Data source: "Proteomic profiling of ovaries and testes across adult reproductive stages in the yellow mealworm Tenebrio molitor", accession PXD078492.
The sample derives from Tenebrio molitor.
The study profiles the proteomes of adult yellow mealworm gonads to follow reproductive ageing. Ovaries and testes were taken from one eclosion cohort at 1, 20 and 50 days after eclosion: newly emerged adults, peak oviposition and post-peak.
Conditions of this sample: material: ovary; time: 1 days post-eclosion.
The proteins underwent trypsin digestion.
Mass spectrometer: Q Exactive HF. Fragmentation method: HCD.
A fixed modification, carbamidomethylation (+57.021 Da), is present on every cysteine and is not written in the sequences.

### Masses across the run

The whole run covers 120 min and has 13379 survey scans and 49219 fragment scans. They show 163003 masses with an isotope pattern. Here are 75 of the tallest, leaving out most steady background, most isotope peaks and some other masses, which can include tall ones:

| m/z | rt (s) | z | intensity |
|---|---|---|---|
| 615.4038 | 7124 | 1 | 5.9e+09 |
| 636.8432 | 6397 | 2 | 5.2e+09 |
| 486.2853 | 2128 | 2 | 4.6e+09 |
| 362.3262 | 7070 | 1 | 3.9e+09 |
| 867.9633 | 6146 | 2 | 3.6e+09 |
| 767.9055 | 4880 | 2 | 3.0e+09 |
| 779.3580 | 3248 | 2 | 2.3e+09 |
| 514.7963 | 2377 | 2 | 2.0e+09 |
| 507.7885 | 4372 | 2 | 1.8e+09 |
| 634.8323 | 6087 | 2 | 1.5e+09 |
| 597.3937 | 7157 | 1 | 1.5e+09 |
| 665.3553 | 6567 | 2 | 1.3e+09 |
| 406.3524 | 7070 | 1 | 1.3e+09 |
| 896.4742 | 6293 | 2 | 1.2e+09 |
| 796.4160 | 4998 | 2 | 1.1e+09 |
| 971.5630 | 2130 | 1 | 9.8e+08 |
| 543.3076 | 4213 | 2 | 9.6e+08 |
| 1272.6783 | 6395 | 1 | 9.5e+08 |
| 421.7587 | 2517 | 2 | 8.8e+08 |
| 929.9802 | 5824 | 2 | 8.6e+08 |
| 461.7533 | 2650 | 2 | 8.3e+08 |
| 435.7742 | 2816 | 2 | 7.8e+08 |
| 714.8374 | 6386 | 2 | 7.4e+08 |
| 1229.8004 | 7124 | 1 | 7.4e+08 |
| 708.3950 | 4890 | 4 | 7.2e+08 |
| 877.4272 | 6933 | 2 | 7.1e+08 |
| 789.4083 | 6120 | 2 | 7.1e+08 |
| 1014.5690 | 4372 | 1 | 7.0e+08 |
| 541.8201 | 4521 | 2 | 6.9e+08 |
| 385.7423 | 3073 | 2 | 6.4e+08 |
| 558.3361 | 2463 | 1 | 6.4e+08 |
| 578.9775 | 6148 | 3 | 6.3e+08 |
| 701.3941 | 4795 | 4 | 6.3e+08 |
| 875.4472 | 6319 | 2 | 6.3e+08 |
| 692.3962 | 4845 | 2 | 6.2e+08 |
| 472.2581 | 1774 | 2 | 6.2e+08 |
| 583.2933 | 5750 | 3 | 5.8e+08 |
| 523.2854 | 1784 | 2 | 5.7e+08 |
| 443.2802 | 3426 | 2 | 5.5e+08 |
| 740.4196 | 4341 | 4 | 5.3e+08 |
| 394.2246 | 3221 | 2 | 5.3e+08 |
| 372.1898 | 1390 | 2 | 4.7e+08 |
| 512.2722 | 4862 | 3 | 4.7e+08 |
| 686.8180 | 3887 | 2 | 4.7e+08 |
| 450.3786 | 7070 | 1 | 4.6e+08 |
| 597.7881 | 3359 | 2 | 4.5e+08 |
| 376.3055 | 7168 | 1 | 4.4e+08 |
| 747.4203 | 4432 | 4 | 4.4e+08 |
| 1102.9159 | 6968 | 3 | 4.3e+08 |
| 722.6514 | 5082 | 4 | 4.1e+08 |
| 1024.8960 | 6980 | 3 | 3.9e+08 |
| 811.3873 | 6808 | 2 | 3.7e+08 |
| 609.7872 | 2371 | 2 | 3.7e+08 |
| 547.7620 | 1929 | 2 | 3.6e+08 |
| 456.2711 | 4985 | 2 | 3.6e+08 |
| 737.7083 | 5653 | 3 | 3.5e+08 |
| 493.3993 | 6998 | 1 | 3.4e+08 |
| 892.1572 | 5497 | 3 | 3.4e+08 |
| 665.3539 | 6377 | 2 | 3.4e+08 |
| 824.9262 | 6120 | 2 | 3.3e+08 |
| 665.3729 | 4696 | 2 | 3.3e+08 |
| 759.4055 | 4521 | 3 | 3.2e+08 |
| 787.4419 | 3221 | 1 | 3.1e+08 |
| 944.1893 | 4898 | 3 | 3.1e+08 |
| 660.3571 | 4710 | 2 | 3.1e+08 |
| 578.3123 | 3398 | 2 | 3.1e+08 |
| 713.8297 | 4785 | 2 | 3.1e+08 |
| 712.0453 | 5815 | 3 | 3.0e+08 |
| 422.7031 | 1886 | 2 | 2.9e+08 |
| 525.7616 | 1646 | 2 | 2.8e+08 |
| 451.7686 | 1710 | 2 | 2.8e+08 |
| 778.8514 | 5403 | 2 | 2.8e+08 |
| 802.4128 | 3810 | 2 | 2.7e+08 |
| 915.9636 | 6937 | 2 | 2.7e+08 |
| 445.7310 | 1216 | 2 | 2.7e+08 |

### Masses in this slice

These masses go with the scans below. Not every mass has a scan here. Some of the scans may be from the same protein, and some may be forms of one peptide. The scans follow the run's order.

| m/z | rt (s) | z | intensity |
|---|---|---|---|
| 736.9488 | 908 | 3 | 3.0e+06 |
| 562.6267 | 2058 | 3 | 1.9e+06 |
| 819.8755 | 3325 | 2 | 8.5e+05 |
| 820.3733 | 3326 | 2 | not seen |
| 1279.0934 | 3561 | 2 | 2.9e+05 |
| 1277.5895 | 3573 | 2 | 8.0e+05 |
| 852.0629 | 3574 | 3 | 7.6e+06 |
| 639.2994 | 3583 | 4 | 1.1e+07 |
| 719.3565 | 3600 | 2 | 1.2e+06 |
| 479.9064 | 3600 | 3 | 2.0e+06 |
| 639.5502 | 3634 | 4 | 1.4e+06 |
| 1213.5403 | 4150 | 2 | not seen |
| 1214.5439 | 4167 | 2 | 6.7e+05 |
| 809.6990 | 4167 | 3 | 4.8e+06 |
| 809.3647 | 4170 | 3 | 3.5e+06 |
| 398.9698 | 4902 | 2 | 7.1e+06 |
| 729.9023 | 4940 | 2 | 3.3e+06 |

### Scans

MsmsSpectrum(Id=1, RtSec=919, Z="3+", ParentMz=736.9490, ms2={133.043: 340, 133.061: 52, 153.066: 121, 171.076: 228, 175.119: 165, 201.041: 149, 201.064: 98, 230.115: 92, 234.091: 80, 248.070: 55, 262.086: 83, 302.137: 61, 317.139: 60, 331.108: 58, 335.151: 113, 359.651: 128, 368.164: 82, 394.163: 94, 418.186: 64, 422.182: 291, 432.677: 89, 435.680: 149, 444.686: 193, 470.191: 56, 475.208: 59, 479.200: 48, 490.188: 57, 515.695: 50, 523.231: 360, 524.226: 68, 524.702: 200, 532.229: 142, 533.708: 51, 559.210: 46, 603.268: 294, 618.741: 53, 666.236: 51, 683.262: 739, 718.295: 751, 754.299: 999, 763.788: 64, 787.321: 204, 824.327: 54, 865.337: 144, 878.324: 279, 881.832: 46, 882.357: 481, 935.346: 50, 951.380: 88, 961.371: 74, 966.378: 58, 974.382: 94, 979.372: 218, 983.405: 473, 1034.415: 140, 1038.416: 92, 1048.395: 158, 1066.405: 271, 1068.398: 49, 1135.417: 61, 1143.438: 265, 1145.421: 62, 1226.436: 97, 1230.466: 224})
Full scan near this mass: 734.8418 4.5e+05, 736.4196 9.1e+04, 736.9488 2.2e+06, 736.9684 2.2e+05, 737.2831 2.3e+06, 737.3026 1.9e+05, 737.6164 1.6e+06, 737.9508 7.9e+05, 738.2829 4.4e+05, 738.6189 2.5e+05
Suggested sequence: RCTGGADCTSCTQACTSCR
Estimated confidence: 0.99
Alternative assignments: n/a
Fragment ions:
  754.299 y6
  718.295 b7
  683.262 y5
  882.357 y7
  983.405 y8
  523.231 y4
  133.043 C(cam) immonium
  603.268 b6
  422.182 y3
  878.324 b8
  1066.405 b10
  1143.438 y9
  1230.466 y10
  979.372 b9
  524.702 b10-H2O++
  175.119 y1
  1048.395 b10-H2O
  865.337 y7-NH3
  532.229 b5
  359.651 b7++
  335.151 y2
  1226.436 b11
  1038.416 a10
  230.115 int. TQ
  432.677 y7-H2O++
  951.380 a9
  262.086 int. CT
  234.091 int. CT-CO
  961.371 b9-H2O
  418.186 b3
  763.788 b14++
  302.137 b6++
  317.139 b2
  475.208 b4
  966.378 y8-NH3
  490.188 b9++
  248.070 int. SC
  666.236 y5-NH3
  533.708 b10++

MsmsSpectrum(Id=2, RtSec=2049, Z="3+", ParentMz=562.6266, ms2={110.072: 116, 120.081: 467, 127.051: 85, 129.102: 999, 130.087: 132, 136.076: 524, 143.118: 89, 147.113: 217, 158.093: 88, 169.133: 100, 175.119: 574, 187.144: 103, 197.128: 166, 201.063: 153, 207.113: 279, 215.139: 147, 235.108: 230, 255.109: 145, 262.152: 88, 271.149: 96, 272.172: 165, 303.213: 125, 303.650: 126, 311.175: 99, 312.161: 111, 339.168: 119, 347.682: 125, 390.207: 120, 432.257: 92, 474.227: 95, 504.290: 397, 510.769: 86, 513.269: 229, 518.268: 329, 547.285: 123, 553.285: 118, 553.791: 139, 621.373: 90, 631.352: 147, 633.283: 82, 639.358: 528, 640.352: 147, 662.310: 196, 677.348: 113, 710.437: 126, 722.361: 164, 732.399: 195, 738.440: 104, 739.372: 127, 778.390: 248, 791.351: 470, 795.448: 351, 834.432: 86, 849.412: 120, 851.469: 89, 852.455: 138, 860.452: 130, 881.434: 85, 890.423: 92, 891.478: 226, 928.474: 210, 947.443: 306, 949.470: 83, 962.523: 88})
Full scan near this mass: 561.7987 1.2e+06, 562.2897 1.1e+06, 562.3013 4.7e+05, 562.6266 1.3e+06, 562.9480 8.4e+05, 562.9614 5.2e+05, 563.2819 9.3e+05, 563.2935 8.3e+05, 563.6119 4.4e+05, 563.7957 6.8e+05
Suggested sequence: RNPLTGVGVEDDEKR via the M+1 peak
Estimated confidence: 0.99
Alternative assignments: n/a
Fragment ions:
  175.119 y1
  639.358 b6
  791.351 y6
  795.448 b8
  947.443 y8
  662.310 y5
  303.213 y2
  547.285 y4
  311.175 b6-H2O++
  271.149 b2
  474.227 y8++
  890.423 y7
  432.257 y3
  158.093 y1-NH3

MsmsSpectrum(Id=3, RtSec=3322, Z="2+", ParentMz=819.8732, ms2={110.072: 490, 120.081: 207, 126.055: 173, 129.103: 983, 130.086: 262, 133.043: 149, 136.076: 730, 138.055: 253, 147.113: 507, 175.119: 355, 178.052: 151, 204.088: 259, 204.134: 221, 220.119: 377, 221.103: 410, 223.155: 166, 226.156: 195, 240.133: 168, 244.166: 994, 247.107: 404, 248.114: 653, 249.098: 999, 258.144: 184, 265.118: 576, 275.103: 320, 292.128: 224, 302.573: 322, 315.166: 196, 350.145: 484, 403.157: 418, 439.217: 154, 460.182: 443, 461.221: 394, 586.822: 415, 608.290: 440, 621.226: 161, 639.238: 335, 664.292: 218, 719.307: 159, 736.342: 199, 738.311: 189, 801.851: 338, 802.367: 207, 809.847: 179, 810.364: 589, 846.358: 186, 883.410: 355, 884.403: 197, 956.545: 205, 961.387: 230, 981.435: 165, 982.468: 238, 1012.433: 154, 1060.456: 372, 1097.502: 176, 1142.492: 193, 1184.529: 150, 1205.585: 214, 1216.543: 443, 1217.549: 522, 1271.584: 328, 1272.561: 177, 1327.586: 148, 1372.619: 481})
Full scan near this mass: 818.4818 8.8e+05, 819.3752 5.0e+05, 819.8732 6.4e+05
Suggested sequence: QHTSSDVFQFGCPK via the M+1 peak
Estimated confidence: 0.99
Alternative assignments: n/a
Fragment ions:
  249.098 b2-NH3
  244.166 y2
  129.103 y1-H2O
  248.114 b2-H2O
  810.364 prec-H2O++
  1217.549 b11-H2O isotope
  147.113 y1
  110.072 H immonium
  350.145 b3-NH3
  1372.619 y12
  1216.543 b11-H2O
  608.290 y5
  461.221 y4
  883.410 y7
  639.238 b6-NH3
  1271.584 y11
  130.086 y1-NH3
  982.468 y8
  120.081 F immonium
  736.342 y6
  884.403 b8-H2O
  226.156 y2-H2O
  738.311 b7-NH3
  1097.502 y9
  719.307 y6-NH3
  1012.433 b9-H2O
  1184.529 y10
  133.043 C(cam) immonium

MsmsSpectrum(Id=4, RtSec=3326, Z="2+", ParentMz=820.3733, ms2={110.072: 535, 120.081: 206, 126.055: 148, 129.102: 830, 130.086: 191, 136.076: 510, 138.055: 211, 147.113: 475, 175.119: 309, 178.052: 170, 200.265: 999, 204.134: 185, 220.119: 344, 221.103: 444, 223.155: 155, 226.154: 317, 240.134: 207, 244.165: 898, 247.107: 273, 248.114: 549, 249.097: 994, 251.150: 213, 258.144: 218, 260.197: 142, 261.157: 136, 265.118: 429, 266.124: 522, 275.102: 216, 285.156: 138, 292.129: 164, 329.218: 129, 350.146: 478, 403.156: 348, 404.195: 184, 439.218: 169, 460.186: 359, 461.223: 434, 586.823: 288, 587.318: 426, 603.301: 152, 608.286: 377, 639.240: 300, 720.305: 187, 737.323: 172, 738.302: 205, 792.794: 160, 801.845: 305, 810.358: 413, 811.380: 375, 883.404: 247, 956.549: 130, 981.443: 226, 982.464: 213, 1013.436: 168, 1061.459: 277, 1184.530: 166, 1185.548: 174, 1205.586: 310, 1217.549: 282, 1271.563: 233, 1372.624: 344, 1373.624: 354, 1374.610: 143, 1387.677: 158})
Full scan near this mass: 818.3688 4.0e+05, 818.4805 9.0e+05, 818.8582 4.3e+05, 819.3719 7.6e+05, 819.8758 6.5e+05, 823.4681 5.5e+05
Suggested sequence: QHTSSDVFQFGCPK via the M+2 peak
Estimated confidence: 0.99
Alternative assignments: n/a
Fragment ions:
  249.097 b2-NH3
  244.165 y2
  129.102 y1-H2O
  248.114 b2-H2O
  110.072 H immonium
  266.124 b2
  350.146 b3-NH3
  147.113 y1
  461.223 y4
  810.358 prec-H2O++
  608.286 y5
  1373.624 y12 isotope
  1372.624 y12
  226.154 y2-H2O
  639.240 b6-NH3
  883.404 y7
  1271.563 y11
  982.464 y8
  120.081 F immonium
  738.302 b7-NH3
  130.086 y1-NH3
  404.195 y3
  737.323 b7-H2O
  1013.436 b9-NH3
  1184.530 y10

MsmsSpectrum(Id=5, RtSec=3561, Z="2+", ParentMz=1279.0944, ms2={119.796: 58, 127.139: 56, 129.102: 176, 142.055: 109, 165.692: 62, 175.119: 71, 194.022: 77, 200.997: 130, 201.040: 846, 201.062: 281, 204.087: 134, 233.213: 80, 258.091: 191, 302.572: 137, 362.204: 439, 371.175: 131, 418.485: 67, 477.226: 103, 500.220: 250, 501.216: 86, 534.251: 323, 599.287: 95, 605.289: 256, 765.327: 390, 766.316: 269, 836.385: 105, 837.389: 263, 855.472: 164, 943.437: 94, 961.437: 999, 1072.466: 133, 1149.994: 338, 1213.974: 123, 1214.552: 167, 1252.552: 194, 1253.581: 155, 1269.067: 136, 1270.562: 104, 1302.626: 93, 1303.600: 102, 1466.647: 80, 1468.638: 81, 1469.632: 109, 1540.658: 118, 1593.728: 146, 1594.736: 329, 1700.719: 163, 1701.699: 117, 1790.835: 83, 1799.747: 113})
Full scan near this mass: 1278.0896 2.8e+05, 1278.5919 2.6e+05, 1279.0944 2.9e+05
Suggested sequence: KKPCLEVCATDYQPVCAGDGTGK via the M+3 peak
Estimated confidence: 0.85
Alternative assignments: n/a
Fragment ions:
  961.437 y10
  362.204 y4
  765.327 y8
  1594.736 b13 isotope
  534.251 y6
  837.389 b14-NH3++
  605.289 y7
  500.220 int. PCLE
  1252.552 y12
  258.091 int. PC
  129.102 y1-H2O
  855.472 b7
  1593.728 b13
  1269.067 prec-NH3++
  1072.466 y11-NH3
  371.175 int. PCL
  1469.632 y14 isotope
  477.226 y5
  599.287 int. PCLEV
  943.437 y10-H2O
  1302.626 b11
  1468.638 y14

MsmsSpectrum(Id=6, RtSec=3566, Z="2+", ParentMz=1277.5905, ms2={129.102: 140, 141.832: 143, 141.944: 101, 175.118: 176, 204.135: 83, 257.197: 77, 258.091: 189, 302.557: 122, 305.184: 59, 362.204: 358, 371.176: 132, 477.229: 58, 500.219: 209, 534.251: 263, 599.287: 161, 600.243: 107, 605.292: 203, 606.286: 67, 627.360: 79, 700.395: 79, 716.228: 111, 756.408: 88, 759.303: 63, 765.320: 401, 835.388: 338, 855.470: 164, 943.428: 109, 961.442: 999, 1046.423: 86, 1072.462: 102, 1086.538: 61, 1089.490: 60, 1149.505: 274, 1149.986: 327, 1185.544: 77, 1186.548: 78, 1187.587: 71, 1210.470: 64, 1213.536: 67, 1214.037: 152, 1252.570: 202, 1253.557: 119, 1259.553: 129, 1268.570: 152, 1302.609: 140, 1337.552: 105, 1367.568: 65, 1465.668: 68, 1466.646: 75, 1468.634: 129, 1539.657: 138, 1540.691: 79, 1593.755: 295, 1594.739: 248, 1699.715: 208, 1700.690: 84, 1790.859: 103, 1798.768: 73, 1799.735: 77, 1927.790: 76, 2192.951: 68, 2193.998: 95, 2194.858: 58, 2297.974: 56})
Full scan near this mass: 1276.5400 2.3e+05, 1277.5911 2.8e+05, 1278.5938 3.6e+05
Suggested sequence: KKPCLEVCATDYQPVCAGDGTGK
Estimated confidence: 0.99
Alternative assignments: n/a
Fragment ions:
  961.442 y10
  765.320 y8
  362.204 y4
  1593.755 b13
  1149.505 y21++
  534.251 y6
  500.219 int. PCLE
  1699.715 y16
  605.292 y7
  1252.570 y12
  258.091 int. PC
  855.470 b7
  599.287 int. PCLEV
  1268.570 prec-H2O++
  1214.037 y22++ isotope
  129.102 y1-H2O
  1302.609 b11
  1539.657 y15
  371.176 int. PCL
  1468.634 y14
  943.428 y10-H2O
  600.243 int. PVCAGD
  1072.462 y11-NH3
  756.408 b6
  204.135 y2
  627.360 b5
  257.197 b2
  1927.790 y18
  1798.768 y17
  1187.587 b10
  1465.668 b12
  2192.951 b19
  1213.536 y22++
  1367.568 y13
  1086.538 b9
  1089.490 y11
  305.184 y3
  477.229 y5
  2297.974 y21

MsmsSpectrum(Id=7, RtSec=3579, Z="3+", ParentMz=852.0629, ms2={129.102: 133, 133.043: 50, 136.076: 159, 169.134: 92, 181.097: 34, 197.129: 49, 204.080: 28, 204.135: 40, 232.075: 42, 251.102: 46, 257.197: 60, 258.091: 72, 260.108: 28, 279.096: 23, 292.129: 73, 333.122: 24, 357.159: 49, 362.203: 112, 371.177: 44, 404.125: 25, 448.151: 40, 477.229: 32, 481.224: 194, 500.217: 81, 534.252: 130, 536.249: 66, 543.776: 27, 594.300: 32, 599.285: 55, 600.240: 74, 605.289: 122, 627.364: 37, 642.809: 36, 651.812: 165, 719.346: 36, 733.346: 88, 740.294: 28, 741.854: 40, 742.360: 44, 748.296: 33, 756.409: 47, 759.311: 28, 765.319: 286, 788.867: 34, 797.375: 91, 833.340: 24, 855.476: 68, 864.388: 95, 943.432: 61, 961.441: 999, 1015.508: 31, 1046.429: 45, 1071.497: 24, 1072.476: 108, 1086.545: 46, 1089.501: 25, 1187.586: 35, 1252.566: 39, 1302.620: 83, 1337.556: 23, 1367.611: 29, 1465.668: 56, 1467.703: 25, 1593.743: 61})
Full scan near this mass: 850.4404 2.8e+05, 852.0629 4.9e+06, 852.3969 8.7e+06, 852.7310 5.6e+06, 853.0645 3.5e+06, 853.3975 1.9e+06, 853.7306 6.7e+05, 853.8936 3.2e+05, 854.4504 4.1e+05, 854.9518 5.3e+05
Same neutral mass as scan 6, at another charge and at about the same time. The peaks in common include scan 6's y4, y5, y6, y7, y8, y10, y11 and y12.
Suggested sequence: KKPCLEVCATDYQPVCAGDGTGK
Estimated confidence: 0.99
Alternative assignments: n/a
Fragment ions:
  961.441 y10
  765.319 y8
  481.224 y10++
  651.812 b11++
  136.076 Y immonium
  129.102 b2++
  534.252 y6
  605.289 y7
  362.203 y4
  1072.476 y11-NH3
  864.388 y9
  169.134 int. PV-CO
  797.375 b13++
  733.346 b12++
  1302.620 b11
  500.217 int. PCLE
  292.129 int. YQ
  258.091 int. PC
  855.476 b7
  536.249 y11-H2O++
  1593.743 b13
  943.432 y10-H2O
  257.197 b2
  599.285 int. PCLEV
  133.043 C(cam) immonium
  197.129 int. PV
  357.159 int. PVC
  756.409 b6
  1086.545 b9
  251.102 int. DY-CO
  371.177 int. PCL
  232.075 int. CA
  448.151 int. CATD
  204.135 y2
  1252.566 y12
  627.364 b5
  642.809 b11-H2O++
  1187.586 b10
  788.867 b13-NH3++
  748.296 y8-NH3
  477.229 y5
  594.300 b10++
  1015.508 b8
  260.108 int. VC
  204.080 int. CA-CO
  543.776 b9++
  1089.501 y11
  404.125 int. CAGD
  333.122 int. CAT
  1071.497 y11-H2O
  279.096 int. DY

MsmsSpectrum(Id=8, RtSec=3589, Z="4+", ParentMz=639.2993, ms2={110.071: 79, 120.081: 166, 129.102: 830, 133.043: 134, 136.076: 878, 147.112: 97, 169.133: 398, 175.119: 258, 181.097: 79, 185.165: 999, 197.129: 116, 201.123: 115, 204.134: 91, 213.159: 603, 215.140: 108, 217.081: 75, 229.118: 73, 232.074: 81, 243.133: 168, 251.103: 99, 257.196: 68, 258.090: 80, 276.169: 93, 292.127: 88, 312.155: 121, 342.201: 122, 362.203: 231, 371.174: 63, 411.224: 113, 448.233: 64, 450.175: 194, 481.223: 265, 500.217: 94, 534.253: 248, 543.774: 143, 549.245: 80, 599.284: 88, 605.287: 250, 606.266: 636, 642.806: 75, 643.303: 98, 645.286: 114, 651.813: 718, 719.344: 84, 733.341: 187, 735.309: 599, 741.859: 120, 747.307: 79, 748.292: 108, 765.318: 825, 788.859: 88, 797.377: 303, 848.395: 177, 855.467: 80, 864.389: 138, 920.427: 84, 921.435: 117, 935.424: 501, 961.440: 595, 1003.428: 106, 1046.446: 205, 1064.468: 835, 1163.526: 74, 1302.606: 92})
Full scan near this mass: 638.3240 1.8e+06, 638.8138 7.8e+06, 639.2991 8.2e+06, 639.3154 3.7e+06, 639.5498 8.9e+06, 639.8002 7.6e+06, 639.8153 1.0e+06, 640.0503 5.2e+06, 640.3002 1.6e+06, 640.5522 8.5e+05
Same neutral mass as scan 7, in a different charge state and at about the same time. Shared peaks include that scan's y2, y4, y6, y7, y8, y9, y10 and y10++.
Suggested sequence: KKPCLEVCATDYQPVCAGDGTGK
Estimated confidence: 0.99
Alternative assignments: n/a
Fragment ions:
  136.076 Y immonium
  129.102 b2++
  765.318 y8
  651.813 b11++
  961.440 y10
  169.133 int. PV-CO
  797.377 b13++
  481.223 y10++
  605.287 y7
  534.253 y6
  362.203 y4
  733.341 b12++
  243.133 int. LE
  543.774 b9++
  864.389 y9
  133.043 C(cam) immonium
  342.201 int. LEV
  197.129 int. PV
  201.123 int. EV-CO
  215.140 int. LE-CO
  748.292 y8-NH3
  643.303 b11-NH3++
  147.112 y1
  500.217 int. PCLE
  1302.606 b11
  204.134 y2
  599.284 int. PCLEV
  788.859 b13-NH3++
  292.127 int. YQ
  232.074 int. CA
  855.467 b7
  258.090 int. PC
  747.307 y8-H2O
  217.081 int. TD
  642.806 b11-H2O++
  229.118 int. EV
  257.196 b2
  371.174 int. PCL

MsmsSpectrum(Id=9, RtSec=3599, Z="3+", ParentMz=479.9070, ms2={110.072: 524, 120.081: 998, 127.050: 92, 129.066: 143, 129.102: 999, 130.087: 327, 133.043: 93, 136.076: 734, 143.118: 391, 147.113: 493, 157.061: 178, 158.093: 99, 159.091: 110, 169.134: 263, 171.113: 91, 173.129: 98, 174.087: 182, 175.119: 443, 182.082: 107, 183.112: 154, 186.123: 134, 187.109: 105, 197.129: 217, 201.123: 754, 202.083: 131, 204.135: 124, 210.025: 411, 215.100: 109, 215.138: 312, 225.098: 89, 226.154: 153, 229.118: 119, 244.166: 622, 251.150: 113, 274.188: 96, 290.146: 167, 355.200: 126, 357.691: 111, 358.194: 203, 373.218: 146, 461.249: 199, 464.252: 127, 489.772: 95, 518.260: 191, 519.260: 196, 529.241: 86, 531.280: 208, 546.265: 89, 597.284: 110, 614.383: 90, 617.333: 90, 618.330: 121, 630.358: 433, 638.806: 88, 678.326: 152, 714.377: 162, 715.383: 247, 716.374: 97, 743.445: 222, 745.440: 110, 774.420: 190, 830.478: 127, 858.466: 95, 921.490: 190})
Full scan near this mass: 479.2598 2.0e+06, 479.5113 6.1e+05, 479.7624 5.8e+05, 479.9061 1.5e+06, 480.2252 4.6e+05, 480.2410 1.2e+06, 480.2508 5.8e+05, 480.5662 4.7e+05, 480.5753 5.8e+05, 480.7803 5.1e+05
Suggested sequence: NSSDIFCLKEPK
Estimated confidence: 0.99
Alternative assignments: n/a
Fragment ions:
  129.102 y1-H2O
  120.081 F immonium
  244.166 y2
  147.113 y1
  130.087 y1-NH3
  461.249 y7++
  774.420 y6
  921.490 y7
  174.087 a2
  226.154 y2-H2O
  202.083 b2
  355.200 y3-H2O
  187.109 y3++
  133.043 C(cam) immonium
  614.383 y5

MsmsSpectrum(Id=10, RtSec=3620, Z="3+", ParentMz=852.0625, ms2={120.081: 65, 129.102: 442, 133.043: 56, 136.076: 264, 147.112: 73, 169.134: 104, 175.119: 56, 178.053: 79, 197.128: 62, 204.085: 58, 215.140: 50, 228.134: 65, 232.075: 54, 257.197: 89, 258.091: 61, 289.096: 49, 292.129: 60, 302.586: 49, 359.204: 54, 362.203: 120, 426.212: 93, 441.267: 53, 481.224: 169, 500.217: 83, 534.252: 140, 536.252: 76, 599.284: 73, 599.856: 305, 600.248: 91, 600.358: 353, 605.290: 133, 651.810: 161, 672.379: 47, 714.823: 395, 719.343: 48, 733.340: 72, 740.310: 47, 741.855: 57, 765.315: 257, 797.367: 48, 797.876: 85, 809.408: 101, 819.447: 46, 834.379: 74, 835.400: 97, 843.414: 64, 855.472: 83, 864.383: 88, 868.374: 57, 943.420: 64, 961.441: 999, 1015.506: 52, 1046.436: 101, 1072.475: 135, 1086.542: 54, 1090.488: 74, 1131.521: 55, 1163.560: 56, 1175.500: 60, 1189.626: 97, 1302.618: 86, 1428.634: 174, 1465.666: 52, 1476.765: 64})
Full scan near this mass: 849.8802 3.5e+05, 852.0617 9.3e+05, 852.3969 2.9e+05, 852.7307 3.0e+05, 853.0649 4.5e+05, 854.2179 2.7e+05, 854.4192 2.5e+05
The same neutral mass as scan 6, at another charge. Shared peaks include that scan's b9, b11, b12, y4, y6, y7, y8 and y10.
Suggested sequence: KKPCLEVCATDYQPVCAGDGTGK
Estimated confidence: 0.99
Alternative assignments: n/a
Fragment ions:
  961.441 y10
  129.102 b2++
  136.076 Y immonium
  765.315 y8
  481.224 y10++
  651.810 b11++
  534.252 y6
  1072.475 y11-NH3
  605.290 y7
  362.203 y4
  169.134 int. PV-CO
  257.197 b2
  864.383 y9
  1302.618 b11
  500.217 int. PCLE
  855.472 b7
  536.252 y11-H2O++
  147.112 y1
  599.284 int. PCLEV
  733.340 b12++
  943.420 y10-H2O
  197.128 int. PV
  258.091 int. PC
  292.129 int. YQ
  133.043 C(cam) immonium
  232.075 int. CA
  1086.542 b9
  1015.506 b8
  1465.666 b12
  289.096 int. CAG
  797.367 b13++

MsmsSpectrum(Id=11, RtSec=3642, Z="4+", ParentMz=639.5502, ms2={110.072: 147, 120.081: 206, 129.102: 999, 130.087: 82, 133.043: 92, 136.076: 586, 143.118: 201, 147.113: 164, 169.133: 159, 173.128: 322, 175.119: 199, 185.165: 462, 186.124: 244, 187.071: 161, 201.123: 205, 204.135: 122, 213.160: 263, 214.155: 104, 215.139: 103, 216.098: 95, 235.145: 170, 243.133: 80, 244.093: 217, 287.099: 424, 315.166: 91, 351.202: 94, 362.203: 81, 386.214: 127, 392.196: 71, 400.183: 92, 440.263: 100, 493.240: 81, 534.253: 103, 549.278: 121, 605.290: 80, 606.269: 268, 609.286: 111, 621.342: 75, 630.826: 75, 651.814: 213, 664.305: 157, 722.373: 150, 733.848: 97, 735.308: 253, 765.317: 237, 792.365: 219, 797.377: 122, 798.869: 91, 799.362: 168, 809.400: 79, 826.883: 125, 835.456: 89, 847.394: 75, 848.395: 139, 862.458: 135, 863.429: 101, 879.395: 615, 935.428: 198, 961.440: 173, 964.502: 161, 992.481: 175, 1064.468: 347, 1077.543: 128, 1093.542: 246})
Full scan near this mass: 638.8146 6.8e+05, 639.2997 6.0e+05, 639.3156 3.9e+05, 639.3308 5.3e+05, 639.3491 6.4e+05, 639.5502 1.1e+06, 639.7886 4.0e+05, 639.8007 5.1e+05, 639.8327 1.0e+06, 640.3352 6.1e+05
Suggested sequence: KKPCLEVCATDYQPVCAGDGTGK via the M+1 peak
Estimated confidence: 0.90
Alternative assignments: n/a
Fragment ions:
  129.102 b2++
  136.076 Y immonium
  186.124 y2-H2O
  765.317 y8
  244.093 int. AGD
  651.814 b11++
  961.440 y10
  147.113 y1
  797.377 b13++
  204.135 y2
  534.253 y6
  216.098 int. GTG
  133.043 C(cam) immonium
  130.087 y1-NH3
  362.203 y4
  605.290 y7

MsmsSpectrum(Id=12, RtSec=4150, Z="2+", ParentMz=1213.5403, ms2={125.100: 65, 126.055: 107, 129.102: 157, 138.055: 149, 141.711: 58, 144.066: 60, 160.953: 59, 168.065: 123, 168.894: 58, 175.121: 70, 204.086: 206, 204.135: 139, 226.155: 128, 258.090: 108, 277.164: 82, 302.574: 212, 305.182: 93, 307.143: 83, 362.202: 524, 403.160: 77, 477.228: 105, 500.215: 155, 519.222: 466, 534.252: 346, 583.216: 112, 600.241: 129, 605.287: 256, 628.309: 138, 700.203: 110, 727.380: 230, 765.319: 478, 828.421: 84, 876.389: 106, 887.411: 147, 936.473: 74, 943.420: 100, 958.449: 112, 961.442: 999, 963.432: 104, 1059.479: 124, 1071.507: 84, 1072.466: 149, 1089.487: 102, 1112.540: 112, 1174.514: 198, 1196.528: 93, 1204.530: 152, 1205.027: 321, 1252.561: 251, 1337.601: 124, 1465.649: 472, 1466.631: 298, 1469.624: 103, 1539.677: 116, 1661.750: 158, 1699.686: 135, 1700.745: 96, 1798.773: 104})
Compared with scan 10, the neutral mass is about 128.10 Da lighter. The peaks in common include scan 10's y4, y6, y7, y8 and y10. Moved by the same mass: scan 10's b7 to 727.380 (b6 here), b8 to 887.411 (b7 here), b9 to 958.449 (b8 here), b11 to 1174.514 (b10 here).
Suggested sequence: KPCLEVCATDYQPVCAGDGTGK
Estimated confidence: 0.99
Alternative assignments: n/a
Fragment ions:
  961.442 y10
  362.202 y4
  765.319 y8
  1465.649 b12
  534.252 y6
  1205.027 prec-NH3++
  605.287 y7
  1252.561 y12
  727.380 b6
  1174.514 b10
  1661.750 b14
  129.102 y1-H2O
  500.215 int. PCLE
  1204.530 prec-H2O++
  1072.466 y11-NH3
  887.411 b7
  204.135 y2
  628.309 b5
  1699.686 y16
  600.241 int. PVCAGD
  226.155 b2
  1337.601 b11
  1539.677 y15
  958.449 b8
  258.090 int. PC
  477.228 y5
  1798.773 y17
  1089.487 y11
  943.420 y10-H2O
  305.182 y3

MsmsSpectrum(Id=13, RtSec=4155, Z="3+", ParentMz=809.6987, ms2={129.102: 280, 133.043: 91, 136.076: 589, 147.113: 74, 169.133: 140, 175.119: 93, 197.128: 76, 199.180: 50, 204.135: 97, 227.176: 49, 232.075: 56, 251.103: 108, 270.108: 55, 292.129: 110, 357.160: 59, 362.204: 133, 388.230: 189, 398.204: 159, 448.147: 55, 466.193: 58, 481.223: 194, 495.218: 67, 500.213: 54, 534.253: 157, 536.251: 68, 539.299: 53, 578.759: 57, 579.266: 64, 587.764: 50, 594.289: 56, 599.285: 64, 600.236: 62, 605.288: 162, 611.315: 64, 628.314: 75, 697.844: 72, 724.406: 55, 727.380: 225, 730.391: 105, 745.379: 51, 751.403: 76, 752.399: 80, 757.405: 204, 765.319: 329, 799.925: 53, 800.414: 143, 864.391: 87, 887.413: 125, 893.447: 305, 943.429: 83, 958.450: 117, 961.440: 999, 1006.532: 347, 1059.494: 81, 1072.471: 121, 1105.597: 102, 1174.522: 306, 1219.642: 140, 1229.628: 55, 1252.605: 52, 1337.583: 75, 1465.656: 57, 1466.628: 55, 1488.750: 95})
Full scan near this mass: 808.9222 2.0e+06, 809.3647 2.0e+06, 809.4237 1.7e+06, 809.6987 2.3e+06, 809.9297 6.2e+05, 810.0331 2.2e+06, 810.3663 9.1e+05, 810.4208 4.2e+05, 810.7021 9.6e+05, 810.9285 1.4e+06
Suggested sequence: KPCLEVCATDYQPVCAGDGTGK via the M+1 peak
Estimated confidence: 0.99
Alternative assignments: n/a
Fragment ions:
  961.440 y10
  136.076 Y immonium
  765.319 y8
  1174.522 b10
  129.102 y1-H2O
  727.380 b6
  481.223 y10++
  605.288 y7
  534.253 y6
  169.133 int. PV-CO
  362.204 y4
  887.413 b7
  1072.471 y11-NH3
  958.450 b8
  292.129 int. YQ
  204.135 y2
  133.043 C(cam) immonium
  864.391 y9
  943.429 y10-H2O
  1059.494 b9
  197.128 int. PV
  1337.583 b11
  628.314 b5
  147.113 y1
  536.251 y11-H2O++
  599.285 int. PCLEV
  579.266 b10-H2O++ isotope
  357.160 int. PVC
  578.759 b10-H2O++
  1465.656 b12
  232.075 int. CA
  448.147 int. CATD
  500.213 int. PCLE
  587.764 b10++

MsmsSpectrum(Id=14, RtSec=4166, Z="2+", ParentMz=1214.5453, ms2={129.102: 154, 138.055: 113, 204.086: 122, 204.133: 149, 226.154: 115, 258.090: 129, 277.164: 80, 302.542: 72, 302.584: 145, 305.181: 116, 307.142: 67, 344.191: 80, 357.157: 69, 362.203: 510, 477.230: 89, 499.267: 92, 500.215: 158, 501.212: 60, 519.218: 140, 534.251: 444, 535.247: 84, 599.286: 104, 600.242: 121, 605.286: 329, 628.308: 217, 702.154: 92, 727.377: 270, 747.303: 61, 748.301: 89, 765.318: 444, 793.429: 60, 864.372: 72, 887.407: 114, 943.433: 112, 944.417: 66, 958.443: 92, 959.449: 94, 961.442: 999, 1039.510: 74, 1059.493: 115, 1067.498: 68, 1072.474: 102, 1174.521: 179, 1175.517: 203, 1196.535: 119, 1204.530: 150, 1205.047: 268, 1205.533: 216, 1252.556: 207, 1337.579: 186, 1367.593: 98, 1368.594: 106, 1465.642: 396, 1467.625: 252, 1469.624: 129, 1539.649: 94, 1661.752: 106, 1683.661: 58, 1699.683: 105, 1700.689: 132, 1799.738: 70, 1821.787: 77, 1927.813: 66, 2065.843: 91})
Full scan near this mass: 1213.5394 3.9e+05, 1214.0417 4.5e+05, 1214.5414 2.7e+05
Suggested sequence: KPCLEVCATDYQPVCAGDGTGK via the M+2 peak
Estimated confidence: 0.99
Alternative assignments: n/a
Fragment ions:
  961.442 y10
  362.203 y4
  765.318 y8
  534.251 y6
  1465.642 b12
  605.286 y7
  727.377 b6
  628.308 b5
  1252.556 y12
  1175.517 b10 isotope
  1337.579 b11
  1174.521 b10
  500.215 int. PCLE
  129.102 y1-H2O
  1204.530 prec-H2O++
  204.133 y2
  1700.689 y16 isotope
  258.090 int. PC
  600.242 int. PVCAGD
  305.181 y3
  1059.493 b9
  226.154 b2
  887.407 b7
  943.433 y10-H2O
  1661.752 b14
  1368.594 y13 isotope
  1699.683 y16
  599.286 int. PCLEV
  1072.474 y11-NH3
  1367.593 y13
  1539.649 y15
  959.449 b8 isotope
  499.267 b4
  958.443 b8
  748.301 y8-H2O isotope
  477.230 y5
  344.191 y4-H2O
  1821.787 b15
  864.372 y9
  357.157 int. PVC
  1927.813 y18
  944.417 y10-NH3
  747.303 y8-H2O

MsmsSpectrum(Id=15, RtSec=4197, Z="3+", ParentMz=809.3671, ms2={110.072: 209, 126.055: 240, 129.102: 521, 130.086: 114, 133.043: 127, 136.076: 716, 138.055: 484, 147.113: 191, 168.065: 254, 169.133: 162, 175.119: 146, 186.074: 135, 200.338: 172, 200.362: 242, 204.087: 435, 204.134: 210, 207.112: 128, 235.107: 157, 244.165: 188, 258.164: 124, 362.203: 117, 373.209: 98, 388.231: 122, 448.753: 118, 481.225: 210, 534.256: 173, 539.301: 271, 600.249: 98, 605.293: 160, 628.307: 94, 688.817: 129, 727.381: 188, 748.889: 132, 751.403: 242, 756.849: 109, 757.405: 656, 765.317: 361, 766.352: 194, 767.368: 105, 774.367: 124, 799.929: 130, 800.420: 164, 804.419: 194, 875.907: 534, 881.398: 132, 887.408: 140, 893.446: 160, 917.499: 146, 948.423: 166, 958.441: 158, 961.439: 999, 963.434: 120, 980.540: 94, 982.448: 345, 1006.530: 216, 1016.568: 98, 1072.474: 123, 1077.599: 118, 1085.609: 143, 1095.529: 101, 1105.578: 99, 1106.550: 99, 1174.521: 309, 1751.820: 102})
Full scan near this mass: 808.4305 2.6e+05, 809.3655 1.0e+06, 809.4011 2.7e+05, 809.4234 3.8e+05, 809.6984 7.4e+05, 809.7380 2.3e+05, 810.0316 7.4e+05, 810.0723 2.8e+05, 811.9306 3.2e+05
Same neutral mass as scan 12, at another charge. Recurring here: that scan's b8, b10, y2, y4, y6, y7, y8 and y10.
Suggested sequence: KPCLEVCATDYQPVCAGDGTGK
Estimated confidence: 0.99
Alternative assignments: n/a
Fragment ions:
  961.439 y10
  136.076 Y immonium
  129.102 y1-H2O
  765.317 y8
  1174.521 b10
  481.225 y10++
  204.134 y2
  147.113 y1
  727.381 b6
  534.256 y6
  605.293 y7
  958.441 b8
  887.408 b7
  133.043 C(cam) immonium
  1072.474 y11-NH3
  362.203 y4
  130.086 y1-NH3
  628.307 b5

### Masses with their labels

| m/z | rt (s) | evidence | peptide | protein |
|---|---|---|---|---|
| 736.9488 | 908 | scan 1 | RCTGGADCTSCTQACTSCR | Thermal hysteresis protein isoform C-9 (Q9U745) |
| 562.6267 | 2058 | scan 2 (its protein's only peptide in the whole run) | RNPLTGVGVEDDEKR via the M+1 peak | Uncharacterized protein (A0A8J6L9S0) (rests on one peptide) |
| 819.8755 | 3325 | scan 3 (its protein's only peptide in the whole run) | QHTSSDVFQFGCPK via the M+1 peak | Uncharacterized protein (A0A8J6L9S0) (rests on one peptide) |
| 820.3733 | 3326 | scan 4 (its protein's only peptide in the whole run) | QHTSSDVFQFGCPK via the M+2 peak | Uncharacterized protein (A0A8J6L9S0) (rests on one peptide) |
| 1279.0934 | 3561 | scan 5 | KKPCLEVCATDYQPVCAGDGTGK via the M+3 peak | Uncharacterized protein (A0A8J6L9Q9) |
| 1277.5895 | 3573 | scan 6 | KKPCLEVCATDYQPVCAGDGTGK | Uncharacterized protein (A0A8J6L9Q9) |
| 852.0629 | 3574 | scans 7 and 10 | KKPCLEVCATDYQPVCAGDGTGK | Uncharacterized protein (A0A8J6L9Q9) |
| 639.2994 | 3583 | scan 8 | KKPCLEVCATDYQPVCAGDGTGK | Uncharacterized protein (A0A8J6L9Q9) |
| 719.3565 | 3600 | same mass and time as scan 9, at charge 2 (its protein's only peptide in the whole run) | NSSDIFCLKEPK | Uncharacterized protein (A0A8J6L9S0) (rests on one peptide) |
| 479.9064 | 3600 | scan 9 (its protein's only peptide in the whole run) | NSSDIFCLKEPK | Uncharacterized protein (A0A8J6L9S0) (rests on one peptide) |
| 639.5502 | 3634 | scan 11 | KKPCLEVCATDYQPVCAGDGTGK via the M+1 peak | Uncharacterized protein (A0A8J6L9Q9) |
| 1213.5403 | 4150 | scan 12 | KPCLEVCATDYQPVCAGDGTGK | Uncharacterized protein (A0A8J6L9Q9) |
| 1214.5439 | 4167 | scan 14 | KPCLEVCATDYQPVCAGDGTGK via the M+2 peak | Uncharacterized protein (A0A8J6L9Q9) |
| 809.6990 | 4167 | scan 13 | KPCLEVCATDYQPVCAGDGTGK via the M+1 peak | Uncharacterized protein (A0A8J6L9Q9) |
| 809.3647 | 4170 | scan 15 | KPCLEVCATDYQPVCAGDGTGK | Uncharacterized protein (A0A8J6L9Q9) |
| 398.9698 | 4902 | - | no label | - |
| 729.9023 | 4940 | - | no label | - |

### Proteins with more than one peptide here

- Scans 2, 3, 4 and 9: 3 peptides of Uncharacterized protein (GEV33_011510, A0A8J6L9S0). These scans cover residues 3-14, 38-51 and 115-129 of its 144 residues.
- Scans 5, 6, 7, 8, 10, 11, 12, 13, 14 and 15: 2 peptides of Uncharacterized protein (GEV33_011538, A0A8J6L9Q9). These scans cover residues 418-440 of its 1259 residues.